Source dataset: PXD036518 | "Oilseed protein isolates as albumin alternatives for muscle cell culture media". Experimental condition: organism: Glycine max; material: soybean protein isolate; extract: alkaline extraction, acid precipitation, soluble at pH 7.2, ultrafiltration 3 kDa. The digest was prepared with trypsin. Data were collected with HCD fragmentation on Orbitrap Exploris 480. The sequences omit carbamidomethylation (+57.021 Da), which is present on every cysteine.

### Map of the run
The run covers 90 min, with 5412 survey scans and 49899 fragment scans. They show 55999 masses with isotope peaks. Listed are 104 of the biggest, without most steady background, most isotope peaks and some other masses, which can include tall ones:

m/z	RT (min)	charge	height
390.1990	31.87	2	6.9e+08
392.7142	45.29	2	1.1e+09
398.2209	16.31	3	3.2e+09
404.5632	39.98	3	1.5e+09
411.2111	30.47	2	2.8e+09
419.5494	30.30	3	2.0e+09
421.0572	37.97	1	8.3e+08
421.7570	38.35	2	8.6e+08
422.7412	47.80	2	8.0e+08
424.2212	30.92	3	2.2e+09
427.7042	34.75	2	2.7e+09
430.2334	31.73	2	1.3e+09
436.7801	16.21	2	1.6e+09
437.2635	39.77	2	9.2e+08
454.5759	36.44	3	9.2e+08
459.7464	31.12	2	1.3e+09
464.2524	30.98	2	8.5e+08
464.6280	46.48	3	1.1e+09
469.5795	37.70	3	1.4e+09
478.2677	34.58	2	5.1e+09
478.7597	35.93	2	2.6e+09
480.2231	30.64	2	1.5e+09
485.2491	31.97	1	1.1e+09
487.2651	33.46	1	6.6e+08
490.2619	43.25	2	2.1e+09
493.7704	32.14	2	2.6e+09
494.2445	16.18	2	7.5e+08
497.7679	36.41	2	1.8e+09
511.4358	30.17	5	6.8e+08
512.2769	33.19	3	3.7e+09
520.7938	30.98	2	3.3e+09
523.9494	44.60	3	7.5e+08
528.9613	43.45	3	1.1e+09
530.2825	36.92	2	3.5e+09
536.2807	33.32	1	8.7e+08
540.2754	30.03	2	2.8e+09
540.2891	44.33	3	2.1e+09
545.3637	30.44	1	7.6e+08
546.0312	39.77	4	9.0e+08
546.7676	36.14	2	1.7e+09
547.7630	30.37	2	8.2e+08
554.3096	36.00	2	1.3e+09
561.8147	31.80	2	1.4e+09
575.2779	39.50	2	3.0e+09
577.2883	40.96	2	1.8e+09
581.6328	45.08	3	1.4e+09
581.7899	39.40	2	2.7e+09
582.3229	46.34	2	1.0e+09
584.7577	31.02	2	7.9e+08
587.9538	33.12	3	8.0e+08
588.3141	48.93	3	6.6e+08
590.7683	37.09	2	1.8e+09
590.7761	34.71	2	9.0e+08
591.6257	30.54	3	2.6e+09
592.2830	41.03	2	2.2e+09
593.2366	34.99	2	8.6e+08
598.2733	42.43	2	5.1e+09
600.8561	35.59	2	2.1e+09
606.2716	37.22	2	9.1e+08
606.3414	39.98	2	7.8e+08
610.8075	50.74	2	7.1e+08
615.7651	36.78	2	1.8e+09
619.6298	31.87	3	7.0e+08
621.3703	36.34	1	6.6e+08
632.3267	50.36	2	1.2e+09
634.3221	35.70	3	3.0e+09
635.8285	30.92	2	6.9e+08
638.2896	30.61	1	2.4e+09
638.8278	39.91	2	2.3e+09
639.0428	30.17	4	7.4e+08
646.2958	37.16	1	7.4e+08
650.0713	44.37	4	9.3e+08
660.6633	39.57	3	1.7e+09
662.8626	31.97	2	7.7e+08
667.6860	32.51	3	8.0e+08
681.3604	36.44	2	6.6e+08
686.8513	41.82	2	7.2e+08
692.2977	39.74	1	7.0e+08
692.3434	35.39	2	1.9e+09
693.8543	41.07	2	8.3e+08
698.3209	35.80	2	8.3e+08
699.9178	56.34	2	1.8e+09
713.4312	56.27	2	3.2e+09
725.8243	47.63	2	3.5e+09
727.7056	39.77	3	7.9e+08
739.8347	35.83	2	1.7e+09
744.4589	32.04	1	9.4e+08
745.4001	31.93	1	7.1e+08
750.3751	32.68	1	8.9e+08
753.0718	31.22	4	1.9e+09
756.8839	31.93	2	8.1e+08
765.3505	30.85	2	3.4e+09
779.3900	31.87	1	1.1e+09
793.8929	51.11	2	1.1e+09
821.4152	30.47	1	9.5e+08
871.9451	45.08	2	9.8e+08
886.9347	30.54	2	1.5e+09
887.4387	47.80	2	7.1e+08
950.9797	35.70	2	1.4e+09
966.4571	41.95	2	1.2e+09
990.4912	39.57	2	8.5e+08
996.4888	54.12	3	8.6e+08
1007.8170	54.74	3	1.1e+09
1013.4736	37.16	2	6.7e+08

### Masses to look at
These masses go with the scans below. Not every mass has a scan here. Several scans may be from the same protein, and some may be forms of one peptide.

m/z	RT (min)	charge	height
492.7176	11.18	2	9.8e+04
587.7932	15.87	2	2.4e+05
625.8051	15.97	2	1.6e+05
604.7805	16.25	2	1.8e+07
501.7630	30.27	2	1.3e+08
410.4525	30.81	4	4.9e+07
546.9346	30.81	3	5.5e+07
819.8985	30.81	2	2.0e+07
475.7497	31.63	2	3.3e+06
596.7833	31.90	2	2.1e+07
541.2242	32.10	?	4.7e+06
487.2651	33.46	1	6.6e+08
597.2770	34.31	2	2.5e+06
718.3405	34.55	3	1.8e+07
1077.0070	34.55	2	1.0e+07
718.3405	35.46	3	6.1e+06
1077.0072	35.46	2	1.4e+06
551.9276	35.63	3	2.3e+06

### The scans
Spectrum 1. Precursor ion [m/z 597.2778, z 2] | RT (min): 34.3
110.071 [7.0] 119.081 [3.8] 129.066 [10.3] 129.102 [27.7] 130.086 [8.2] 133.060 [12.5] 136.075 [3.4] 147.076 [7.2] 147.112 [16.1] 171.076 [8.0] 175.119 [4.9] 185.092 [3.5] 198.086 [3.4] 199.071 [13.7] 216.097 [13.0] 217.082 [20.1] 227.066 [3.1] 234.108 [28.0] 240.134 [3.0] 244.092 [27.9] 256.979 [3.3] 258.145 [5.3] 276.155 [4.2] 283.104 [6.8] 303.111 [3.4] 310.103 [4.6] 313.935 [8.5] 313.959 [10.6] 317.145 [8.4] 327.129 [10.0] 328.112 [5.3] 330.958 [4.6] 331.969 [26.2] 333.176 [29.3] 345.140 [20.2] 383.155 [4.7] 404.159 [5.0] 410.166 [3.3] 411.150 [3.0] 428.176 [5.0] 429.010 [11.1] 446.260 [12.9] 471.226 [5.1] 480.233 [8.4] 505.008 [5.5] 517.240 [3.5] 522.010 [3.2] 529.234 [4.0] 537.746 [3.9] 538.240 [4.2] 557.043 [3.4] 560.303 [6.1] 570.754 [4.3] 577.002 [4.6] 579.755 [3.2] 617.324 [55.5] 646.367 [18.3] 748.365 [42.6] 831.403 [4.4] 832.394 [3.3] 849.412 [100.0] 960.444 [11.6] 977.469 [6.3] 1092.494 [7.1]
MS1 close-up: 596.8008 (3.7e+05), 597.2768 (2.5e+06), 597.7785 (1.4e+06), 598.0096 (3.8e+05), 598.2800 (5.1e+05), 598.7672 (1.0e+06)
Ranking:
#1 TN(+0.98)QTMGNIGEK (90%)
#2 TNQ(+0.98)TMGNIGEK (10%)
Positional isomers that this scan does not fully resolve.
Protein: Seed maturation protein PM30 (PM30, Q9XET0)
Interpreted peaks, taking the likeliest candidate:
mz,ion
849.412,y8
617.324,y6
748.365,y7
333.176,y3
244.092,int(N(+0.98)Q)
129.102,y1-H2O
345.140,b3
217.082,b2
147.112,y1
199.071,b2-H2O
216.097,int(N(+0.98)Q-CO)
446.260,y4
960.444,y9-NH3
327.129,b3-H2O
480.233,y9-H2O 2+
317.145,a3
130.086,y1-NH3
1092.494,y10
977.469,y9
560.303,y5
258.145,y2-H2O
328.112,b3-NH3
404.159,int(TMGN)
428.176,b4-H2O
831.403,y8-H2O
276.155,y2
538.240,y10-NH3 2+
537.746,y10-H2O 2+
303.111,int(MGN)

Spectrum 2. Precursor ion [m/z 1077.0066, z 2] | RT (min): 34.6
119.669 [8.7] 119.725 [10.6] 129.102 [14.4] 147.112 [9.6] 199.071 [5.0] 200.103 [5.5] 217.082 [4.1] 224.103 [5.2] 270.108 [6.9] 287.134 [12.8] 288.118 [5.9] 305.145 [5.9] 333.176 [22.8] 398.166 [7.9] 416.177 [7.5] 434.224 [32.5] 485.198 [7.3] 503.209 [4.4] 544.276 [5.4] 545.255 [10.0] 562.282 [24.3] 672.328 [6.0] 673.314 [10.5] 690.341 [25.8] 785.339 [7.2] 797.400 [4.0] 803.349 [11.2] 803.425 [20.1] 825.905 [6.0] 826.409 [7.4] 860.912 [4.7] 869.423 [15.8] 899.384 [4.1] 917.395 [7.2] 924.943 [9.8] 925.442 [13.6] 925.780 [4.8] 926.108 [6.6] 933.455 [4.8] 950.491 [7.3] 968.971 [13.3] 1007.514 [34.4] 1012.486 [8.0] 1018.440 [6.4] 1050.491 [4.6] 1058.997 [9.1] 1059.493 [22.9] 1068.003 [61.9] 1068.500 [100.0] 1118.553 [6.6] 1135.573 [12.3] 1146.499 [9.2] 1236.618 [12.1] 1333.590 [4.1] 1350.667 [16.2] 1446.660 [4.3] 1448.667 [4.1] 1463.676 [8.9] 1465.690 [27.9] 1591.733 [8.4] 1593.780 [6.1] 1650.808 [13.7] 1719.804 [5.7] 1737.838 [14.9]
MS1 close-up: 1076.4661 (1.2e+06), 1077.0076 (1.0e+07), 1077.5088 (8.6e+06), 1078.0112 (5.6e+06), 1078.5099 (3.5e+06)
Ranking:
#1 ESAQSGKDNTQGFLQQTGEK (99%)
Protein: Seed maturation protein PM30 (PM30, Q9XET0)
Interpreted peaks:
mz,ion
1068.500,prec-NH3 2+
1068.003,prec-H2O 2+
1007.514,y9
434.224,y4
1465.690,y13
690.341,y6
562.282,y5
333.176,y3
803.425,y7
1350.667,y12
869.423,y16 2+
1737.838,y16
129.102,y1-H2O
1650.808,y15
925.442,y17-NH3 2+ iso1
968.971,y18 2+
287.134,int(SAQ)
1135.573,y10
1236.618,y11
803.349,b8
673.314,y6-NH3
545.255,y5-NH3
924.943,y17-NH3 2+
147.112,y1
1146.499,b11
1463.676,b14
1591.733,b15
1012.486,y19 2+
398.166,b4-H2O
416.177,b4
826.409,y15 2+ iso1
950.491,y8
485.198,b5-H2O
785.339,b8-H2O
917.395,b9
270.108,b3-H2O
1118.553,y10-NH3
1018.440,b10
1593.780,y14
825.905,y15 2+
672.328,y6-H2O
288.118,b3
1719.804,b16
200.103,int(AQ)
544.276,y5-H2O
199.071,b2-H2O
933.455,y17 2+
860.912,y16-NH3 2+
503.209,b5
1446.660,b14-NH3
217.082,b2
899.384,b9-H2O
1448.667,y13-NH3
797.400,y14 2+

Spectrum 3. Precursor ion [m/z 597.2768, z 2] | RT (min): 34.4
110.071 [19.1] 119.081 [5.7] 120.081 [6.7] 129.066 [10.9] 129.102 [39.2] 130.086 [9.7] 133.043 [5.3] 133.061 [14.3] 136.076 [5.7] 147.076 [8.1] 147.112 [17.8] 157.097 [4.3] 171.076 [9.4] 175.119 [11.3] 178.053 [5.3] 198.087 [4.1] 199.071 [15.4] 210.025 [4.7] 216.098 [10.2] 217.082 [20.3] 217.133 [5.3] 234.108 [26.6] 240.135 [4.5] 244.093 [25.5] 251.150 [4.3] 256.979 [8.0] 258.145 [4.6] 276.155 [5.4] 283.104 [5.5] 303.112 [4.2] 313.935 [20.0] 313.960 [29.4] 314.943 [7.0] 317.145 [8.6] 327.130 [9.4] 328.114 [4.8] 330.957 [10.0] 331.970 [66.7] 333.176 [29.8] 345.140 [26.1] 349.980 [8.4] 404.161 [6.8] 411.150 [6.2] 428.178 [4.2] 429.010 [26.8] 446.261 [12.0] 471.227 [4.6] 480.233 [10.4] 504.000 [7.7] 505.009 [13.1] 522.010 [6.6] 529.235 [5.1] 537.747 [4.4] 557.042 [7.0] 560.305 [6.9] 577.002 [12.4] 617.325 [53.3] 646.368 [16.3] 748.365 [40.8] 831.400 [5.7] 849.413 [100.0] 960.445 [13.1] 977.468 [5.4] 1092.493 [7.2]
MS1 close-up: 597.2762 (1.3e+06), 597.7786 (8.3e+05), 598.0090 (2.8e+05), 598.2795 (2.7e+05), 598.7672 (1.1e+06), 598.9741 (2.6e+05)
The same precursor as scan 1 and at about the same time. Recurring here: scan 1's y3, y4, y5, y6, y7, y8, y9 and y10.
Ranking:
#1 TN(+0.98)QTMGNIGEK (95%)
Protein: Seed maturation protein PM30 (PM30, Q9XET0)
Interpreted peaks:
mz,ion
849.413,y8
617.325,y6
748.365,y7
129.102,y1-H2O
333.176,y3
345.140,b3
244.093,int(N(+0.98)Q)
217.082,b2
147.112,y1
199.071,b2-H2O
960.445,y9-NH3
446.261,y4
480.233,y9-H2O 2+
216.098,int(N(+0.98)Q-CO)
130.086,y1-NH3
327.130,b3-H2O
317.145,a3
1092.493,y10
560.305,y5
404.161,int(TMGN)
831.400,y8-H2O
276.155,y2
977.468,y9
328.114,b3-NH3
258.145,y2-H2O
537.747,y10-H2O 2+
303.112,int(MGN)
428.178,b4-H2O

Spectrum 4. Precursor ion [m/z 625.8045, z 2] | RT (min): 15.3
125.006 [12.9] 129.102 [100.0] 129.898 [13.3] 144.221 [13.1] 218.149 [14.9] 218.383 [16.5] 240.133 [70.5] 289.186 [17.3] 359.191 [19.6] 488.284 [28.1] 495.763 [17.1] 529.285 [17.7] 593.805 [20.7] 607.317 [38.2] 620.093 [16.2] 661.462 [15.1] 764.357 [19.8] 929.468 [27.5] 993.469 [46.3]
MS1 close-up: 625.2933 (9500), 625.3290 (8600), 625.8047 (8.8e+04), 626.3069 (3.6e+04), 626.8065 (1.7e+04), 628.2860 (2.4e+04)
Ranking:
#1 EKTQEM(+15.99)AQAAK (95%)
Protein: Seed maturation protein PM30 (PM30, Q9XET0)
Interpreted peaks:
mz,ion
129.102,y1-H2O
240.133,b2-H2O
993.469,y9
488.284,y5
929.468,y9-CH4SO
593.805,prec-CH4SO 2+
764.357,y7
359.191,b3
289.186,y3
218.149,y2

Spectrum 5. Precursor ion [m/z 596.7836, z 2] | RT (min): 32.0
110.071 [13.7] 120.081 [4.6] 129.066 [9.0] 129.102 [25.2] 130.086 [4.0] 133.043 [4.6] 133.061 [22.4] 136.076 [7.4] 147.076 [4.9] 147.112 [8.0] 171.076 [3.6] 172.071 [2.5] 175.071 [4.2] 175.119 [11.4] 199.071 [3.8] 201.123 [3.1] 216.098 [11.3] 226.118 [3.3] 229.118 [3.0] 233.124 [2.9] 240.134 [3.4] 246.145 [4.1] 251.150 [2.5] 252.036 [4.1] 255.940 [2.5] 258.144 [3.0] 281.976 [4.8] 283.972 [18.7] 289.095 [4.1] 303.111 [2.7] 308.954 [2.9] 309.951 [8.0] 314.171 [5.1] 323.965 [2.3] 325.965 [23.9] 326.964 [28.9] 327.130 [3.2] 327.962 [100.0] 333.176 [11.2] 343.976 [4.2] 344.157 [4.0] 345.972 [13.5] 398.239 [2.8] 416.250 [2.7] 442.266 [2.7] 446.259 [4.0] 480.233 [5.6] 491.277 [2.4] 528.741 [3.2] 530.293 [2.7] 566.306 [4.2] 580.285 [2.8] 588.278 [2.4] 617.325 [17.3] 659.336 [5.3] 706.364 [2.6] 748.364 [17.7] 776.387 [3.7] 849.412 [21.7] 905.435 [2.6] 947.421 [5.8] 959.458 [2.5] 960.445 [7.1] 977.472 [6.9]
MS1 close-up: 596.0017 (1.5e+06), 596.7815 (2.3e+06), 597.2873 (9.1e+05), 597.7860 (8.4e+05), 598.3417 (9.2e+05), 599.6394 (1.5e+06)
Relative to scan 3, the neutral mass is about 0.99 Da lighter. The peaks in common include that scan's y1, y3, y4, y6, y7, y8 and y9. Shifted by that mass: scan 3's b2 to 216.098, b3 to 344.157.
Ranking:
#1 TNQTMGNIGEK (99%)
Protein: Seed maturation protein PM30 (PM30, Q9XET0)
Interpreted peaks:
mz,ion
129.102,y1-H2O
849.412,y8
748.364,y7
617.325,y6
216.098,b2
333.176,y3
147.112,y1
960.445,y9-NH3
977.472,y9
480.233,y9-H2O 2+
446.259,y4
130.086,y1-NH3
344.157,b3
199.071,b2-NH3
327.130,b3-NH3
258.144,y2-H2O
303.111,int(MGN)
959.458,y9-H2O

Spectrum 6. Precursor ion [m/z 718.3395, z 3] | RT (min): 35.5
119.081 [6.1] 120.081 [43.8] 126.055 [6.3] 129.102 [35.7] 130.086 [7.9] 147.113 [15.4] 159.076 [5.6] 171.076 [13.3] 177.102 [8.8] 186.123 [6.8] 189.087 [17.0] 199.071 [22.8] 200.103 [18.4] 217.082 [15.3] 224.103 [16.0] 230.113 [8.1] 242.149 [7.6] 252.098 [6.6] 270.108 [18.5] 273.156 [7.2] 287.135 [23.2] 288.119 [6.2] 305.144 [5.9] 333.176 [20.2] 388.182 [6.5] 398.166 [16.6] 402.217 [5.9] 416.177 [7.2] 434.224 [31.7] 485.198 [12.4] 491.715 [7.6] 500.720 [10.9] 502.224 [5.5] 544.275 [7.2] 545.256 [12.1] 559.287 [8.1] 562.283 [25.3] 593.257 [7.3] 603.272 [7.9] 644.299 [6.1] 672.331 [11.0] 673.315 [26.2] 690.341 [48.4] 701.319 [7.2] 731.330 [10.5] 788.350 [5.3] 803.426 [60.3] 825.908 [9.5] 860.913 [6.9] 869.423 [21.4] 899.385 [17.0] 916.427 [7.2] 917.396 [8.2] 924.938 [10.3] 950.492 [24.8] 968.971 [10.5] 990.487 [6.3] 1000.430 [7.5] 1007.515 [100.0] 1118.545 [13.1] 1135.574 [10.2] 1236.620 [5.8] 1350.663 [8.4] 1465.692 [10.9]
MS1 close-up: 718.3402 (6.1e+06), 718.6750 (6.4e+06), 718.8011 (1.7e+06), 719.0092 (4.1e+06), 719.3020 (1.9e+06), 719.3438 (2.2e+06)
The same neutral mass as scan 2, in a different charge state. Shared peaks include scan 2's y9, y10, y11, y12, y13, y15 2+, y16 2+ and y18 2+.
Ranking:
#1 ESAQSGKDNTQGFLQQTGEK (99%)
Protein: Seed maturation protein PM30 (PM30, Q9XET0)
Interpreted peaks:
mz,ion
1007.515,y9
803.426,y7
690.341,y6
120.081,F immonium
129.102,y1-H2O
434.224,y4
673.315,y6-NH3
562.283,y5
950.492,y8
287.135,int(SAQ)
199.071,b2-H2O
869.423,y16 2+
333.176,y3
270.108,b3-H2O
200.103,int(AQ)
899.385,b9-H2O
189.087,a2
398.166,b4-H2O
147.113,y1
217.082,b2
1118.545,y10-NH3
485.198,b5-H2O
545.256,y5-NH3
672.331,y6-H2O
500.720,b10-H2O 2+
1465.692,y13
968.971,y18 2+
924.938,y17-NH3 2+
1135.574,y10
825.908,y15 2+
1350.663,y12
917.396,b9
559.287,y10-H2O 2+
230.113,int(TQ)
130.086,y1-NH3
242.149,int(LQ)
1000.430,b10-H2O
593.257,b12-H2O 2+
273.156,int(SGK)
416.177,b4
544.275,y5-H2O
860.913,y16-NH3 2+
186.123,int(GK)
388.182,a4
990.487,y9-NH3
288.119,b3
402.217,y7 2+
1236.620,y11
159.076,int(SA)

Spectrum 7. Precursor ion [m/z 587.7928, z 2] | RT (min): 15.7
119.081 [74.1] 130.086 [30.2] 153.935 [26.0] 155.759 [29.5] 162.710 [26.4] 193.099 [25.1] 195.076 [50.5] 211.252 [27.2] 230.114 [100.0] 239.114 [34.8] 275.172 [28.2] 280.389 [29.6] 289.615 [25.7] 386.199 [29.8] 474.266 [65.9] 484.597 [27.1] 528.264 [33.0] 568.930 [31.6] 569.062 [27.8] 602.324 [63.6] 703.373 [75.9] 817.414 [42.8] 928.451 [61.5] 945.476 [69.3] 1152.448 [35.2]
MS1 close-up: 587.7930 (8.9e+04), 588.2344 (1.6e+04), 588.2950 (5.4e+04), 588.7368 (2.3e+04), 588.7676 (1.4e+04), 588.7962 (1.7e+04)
Ranking:
#1 TQQNTGAAQQK (99%)
Protein: Seed maturation protein PM30 (PM30, Q9XET0)
Interpreted peaks:
mz,ion
230.114,b2
703.373,y7
945.476,y9
474.266,y4
602.324,y6
928.451,y9-NH3
817.414,y8
528.264,y10-H2O 2+
130.086,y1-NH3
386.199,y3-NH3
275.172,y2

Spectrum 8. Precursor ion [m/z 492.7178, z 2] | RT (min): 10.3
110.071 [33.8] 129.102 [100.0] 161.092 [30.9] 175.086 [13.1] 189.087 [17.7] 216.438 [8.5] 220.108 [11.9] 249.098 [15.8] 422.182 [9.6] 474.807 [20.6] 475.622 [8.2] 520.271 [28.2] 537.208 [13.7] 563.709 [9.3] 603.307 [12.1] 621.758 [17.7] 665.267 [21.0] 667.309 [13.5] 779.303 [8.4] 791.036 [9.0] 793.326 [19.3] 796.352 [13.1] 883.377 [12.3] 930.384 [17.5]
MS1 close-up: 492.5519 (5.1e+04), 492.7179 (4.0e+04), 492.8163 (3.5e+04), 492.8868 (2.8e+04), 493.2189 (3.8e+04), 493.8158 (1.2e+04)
Ranking:
#1 TSEM(+15.99)GQSTK (90%)
Protein: Seed maturation protein PM30 (PM30, Q9XET0)
Interpreted peaks:
mz,ion
129.102,y1-H2O
161.092,a2
520.271,y5
189.087,b2
667.309,y6
796.352,y7
883.377,y8
603.307,y6-CH4SO

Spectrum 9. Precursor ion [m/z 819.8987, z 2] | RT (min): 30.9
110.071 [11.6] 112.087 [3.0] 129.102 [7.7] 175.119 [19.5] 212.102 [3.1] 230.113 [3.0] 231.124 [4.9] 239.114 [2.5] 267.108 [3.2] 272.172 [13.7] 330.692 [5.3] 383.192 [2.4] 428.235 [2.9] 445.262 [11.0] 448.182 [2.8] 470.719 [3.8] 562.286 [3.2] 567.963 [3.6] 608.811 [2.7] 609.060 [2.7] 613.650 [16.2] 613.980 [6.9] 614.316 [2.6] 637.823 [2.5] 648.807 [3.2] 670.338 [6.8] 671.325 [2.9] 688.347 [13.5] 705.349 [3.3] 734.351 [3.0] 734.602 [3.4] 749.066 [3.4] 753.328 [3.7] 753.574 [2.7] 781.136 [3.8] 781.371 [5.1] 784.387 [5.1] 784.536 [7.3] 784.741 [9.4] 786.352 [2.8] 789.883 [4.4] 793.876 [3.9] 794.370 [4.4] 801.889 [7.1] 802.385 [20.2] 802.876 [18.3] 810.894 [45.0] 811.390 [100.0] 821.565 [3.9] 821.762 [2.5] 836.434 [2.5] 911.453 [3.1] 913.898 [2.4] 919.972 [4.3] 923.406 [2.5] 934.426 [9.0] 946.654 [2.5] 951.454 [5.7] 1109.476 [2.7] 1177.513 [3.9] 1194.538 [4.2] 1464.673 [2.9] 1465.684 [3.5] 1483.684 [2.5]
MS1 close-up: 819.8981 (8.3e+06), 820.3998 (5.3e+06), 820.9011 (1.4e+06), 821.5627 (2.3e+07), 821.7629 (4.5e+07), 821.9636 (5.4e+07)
Ranking:
#1 QTLGLGEHDQDNRR (99%)
Protein: Seed maturation protein PM30 (PM30, Q9XET0)
Interpreted peaks:
mz,ion
811.390,prec-NH3 2+
810.894,prec-H2O 2+
175.119,y1
688.347,y5
110.071,H immonium
445.262,y3
934.426,b9-NH3
670.338,y5-H2O
951.454,b9
1194.538,b11
1177.513,b11-NH3
470.719,y7 2+
1465.684,b13 iso1
705.349,y12 2+
267.108,int(EH)
648.807,y11 2+
212.102,b2-H2O
230.113,b2
112.087,R-NH3 immonium
1464.673,b13
671.325,y5-NH3
428.235,y3-NH3
786.352,y6-NH3
1109.476,y9-NH3
836.434,b8
923.406,y7-NH3
239.114,int(EH-CO)
383.192,b4-NH3

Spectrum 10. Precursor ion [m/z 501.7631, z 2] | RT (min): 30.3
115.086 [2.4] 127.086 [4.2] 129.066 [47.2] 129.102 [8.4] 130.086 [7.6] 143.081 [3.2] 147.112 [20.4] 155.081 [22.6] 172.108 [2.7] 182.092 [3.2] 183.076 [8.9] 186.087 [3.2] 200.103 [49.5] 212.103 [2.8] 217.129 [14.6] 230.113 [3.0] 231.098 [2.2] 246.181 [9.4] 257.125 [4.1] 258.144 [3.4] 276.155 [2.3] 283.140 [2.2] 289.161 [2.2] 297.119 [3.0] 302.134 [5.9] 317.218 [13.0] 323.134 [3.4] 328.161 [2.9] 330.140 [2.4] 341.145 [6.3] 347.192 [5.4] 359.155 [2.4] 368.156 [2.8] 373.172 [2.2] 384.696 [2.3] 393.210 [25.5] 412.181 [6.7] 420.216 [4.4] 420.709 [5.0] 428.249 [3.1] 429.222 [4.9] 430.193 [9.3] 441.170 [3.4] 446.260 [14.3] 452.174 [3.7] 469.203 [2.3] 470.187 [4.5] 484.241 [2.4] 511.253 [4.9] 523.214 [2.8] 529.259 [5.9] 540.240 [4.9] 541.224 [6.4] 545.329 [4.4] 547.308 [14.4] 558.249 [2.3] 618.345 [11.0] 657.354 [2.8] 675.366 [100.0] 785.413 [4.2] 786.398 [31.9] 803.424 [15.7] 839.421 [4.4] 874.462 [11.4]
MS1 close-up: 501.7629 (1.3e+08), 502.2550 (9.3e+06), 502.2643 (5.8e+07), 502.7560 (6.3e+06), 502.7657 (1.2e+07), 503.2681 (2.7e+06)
Ranking:
#1 GAAQGATEAVK (99%)
Protein: Seed maturation protein PM30 (PM30, Q9XET0)
Interpreted peaks:
mz,ion
675.366,y7
200.103,b3
129.066,b2
786.398,y8-NH3
393.210,y8-H2O 2+
147.112,y1
803.424,y8
547.308,y5
446.260,y4
317.218,y3
874.462,y9
618.345,y6
246.181,y2
129.102,y1-H2O
130.086,y1-NH3
302.134,int(ATE)
429.222,y9-NH3 2+
540.240,b7-NH3
785.413,y8-H2O
257.125,int(AQG)
143.081,int(AA)
182.092,b3-H2O
186.087,int(QG)
428.249,y4-H2O
230.113,int(GAT)
328.161,b4
212.103,int(GAT-H2O)
368.156,b5-NH3
657.354,y7-H2O
172.108,a3
115.086,int(AA-CO)
359.155,int(GATE)
373.172,int(ATEA)
231.098,int(TE)

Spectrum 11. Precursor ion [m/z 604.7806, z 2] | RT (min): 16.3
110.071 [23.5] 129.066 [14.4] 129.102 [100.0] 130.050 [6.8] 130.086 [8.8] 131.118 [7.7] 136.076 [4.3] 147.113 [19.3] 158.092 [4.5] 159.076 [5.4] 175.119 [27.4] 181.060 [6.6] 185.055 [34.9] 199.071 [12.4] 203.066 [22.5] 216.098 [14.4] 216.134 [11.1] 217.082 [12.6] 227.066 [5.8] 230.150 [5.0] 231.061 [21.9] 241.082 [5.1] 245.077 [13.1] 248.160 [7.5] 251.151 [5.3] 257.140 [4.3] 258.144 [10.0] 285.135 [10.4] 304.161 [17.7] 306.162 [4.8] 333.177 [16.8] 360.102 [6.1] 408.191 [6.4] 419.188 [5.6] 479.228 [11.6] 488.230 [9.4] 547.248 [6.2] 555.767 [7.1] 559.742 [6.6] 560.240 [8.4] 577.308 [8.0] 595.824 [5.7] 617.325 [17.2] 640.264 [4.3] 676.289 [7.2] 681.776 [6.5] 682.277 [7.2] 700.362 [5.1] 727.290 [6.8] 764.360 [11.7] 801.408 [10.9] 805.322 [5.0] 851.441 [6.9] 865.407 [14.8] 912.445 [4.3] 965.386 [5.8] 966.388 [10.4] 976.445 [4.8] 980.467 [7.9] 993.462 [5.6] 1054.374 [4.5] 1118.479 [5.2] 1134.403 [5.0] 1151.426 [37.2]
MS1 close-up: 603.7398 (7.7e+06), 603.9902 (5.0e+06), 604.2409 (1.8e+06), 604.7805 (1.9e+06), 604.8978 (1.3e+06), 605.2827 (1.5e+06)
Against scan 5, the neutral mass is about 15.99 Da heavier. Shared peaks include that scan's b2, y1, y3 and y6. Moved by the same mass: scan 5's y7 to 764.360, y8 to 865.407, y9 to 993.462.
Ranking:
#1 TNQTM(+15.99)GNIGEK (99%)
Protein: Seed maturation protein PM30 (PM30, Q9XET0)
Interpreted peaks:
mz,ion
129.102,y1-H2O
147.113,y1
617.325,y6
333.177,y3
865.407,y8
216.098,b2
199.071,b2-NH3
764.360,y7
801.408,y8-CH4SO
258.144,y2-H2O
488.230,y9-H2O 2+
130.086,y1-NH3
993.462,y9
700.362,y7-CH4SO
976.445,y9-NH3

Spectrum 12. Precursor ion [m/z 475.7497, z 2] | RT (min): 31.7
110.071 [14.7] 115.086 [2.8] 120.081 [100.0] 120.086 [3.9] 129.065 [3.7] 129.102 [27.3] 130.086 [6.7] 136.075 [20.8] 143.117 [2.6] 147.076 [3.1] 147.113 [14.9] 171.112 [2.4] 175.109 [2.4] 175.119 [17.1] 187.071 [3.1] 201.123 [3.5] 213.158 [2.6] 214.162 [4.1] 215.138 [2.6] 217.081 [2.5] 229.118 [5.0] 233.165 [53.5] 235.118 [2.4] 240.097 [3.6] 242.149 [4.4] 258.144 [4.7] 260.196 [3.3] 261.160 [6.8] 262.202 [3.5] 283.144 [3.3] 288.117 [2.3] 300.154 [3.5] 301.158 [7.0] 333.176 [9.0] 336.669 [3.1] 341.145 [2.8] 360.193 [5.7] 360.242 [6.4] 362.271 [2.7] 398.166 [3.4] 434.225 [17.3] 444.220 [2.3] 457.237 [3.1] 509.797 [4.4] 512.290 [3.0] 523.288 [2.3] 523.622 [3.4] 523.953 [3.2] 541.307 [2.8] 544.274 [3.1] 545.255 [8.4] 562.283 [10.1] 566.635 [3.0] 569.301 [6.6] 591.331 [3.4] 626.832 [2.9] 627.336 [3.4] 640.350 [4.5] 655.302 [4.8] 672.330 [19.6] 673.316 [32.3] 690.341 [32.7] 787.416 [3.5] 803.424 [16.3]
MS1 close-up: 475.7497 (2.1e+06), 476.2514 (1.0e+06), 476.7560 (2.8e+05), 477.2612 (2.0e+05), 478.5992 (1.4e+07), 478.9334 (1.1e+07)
Relative to scan 6, this peptide measures about 1202.51 Da lighter. Recurring here: scan 6's y1, y3, y4, y5, y6 and y7.
Ranking:
#1 FLQQTGEK (99%)
Protein: Seed maturation protein PM30 (PM30, Q9XET0)
Interpreted peaks:
mz,ion
120.081,F immonium
233.165,a2
690.341,y6
673.316,y6-NH3
129.102,y1-H2O
672.330,y6-H2O
434.225,y4
803.424,y7
147.113,y1
562.283,y5
333.176,y3
545.255,y5-NH3
261.160,b2
130.086,y1-NH3
258.144,y2-H2O
242.149,int(LQ)
187.071,int(GE)
544.274,y5-H2O
336.669,y6-H2O 2+
288.117,int(TGE)

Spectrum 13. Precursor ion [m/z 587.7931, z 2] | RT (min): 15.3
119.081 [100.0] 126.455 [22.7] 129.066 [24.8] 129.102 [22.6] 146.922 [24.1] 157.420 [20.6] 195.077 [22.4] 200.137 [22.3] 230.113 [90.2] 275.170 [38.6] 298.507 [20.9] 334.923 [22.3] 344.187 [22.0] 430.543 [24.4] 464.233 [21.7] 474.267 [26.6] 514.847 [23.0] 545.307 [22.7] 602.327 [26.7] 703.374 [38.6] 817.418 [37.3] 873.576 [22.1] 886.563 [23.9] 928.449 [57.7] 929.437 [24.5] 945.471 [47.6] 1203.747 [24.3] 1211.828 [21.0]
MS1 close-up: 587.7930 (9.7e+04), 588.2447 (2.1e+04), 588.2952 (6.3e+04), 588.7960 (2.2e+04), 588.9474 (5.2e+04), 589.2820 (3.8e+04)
The same precursor as scan 7 and at about the same time. Recurring here: that scan's b2, y2, y4, y6, y7, y8 and y9.
Ranking:
#1 TQQNTGAAQQK (99%)
Protein: Seed maturation protein PM30 (PM30, Q9XET0)
Interpreted peaks:
mz,ion
230.113,b2
928.449,y9-NH3
945.471,y9
703.374,y7
275.170,y2
817.418,y8
602.327,y6
474.267,y4
129.066,int(GA)
545.307,y5
129.102,y1-H2O
464.233,y9-H2O 2+

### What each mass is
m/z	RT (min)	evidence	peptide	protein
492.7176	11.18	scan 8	TSEM(+15.99)GQSTK	PM30
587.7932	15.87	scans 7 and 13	TQQNTGAAQQK	PM30
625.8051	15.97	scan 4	EKTQEM(+15.99)AQAAK	PM30
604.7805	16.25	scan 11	TNQTM(+15.99)GNIGEK	PM30
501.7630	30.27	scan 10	GAAQGATEAVK	PM30
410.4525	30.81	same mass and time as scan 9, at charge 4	QTLGLGEHDQDNRR	PM30
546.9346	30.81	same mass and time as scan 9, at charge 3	QTLGLGEHDQDNRR	PM30
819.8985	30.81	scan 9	QTLGLGEHDQDNRR	PM30
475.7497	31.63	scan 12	FLQQTGEK	PM30
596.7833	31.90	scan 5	TNQTMGNIGEK	PM30
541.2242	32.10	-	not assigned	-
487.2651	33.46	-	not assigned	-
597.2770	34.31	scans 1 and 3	TN(+0.98)QTMGNIGEK	PM30
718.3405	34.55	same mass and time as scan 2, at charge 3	ESAQSGKDNTQGFLQQTGEK	PM30
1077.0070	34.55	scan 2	ESAQSGKDNTQGFLQQTGEK	PM30
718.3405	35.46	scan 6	ESAQSGKDNTQGFLQQTGEK	PM30
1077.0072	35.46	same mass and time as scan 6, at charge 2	ESAQSGKDNTQGFLQQTGEK	PM30
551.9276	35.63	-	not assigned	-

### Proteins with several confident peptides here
- Scans 1, 2, 3, 4, 5, 6, 7, 8, 9, 10, 11, 12 and 13: 8 peptides of Seed maturation protein PM30 (PM30, Q9XET0). These scans cover residues 21-31, 37-47, 72-111 and 114-138 of its 140 residues.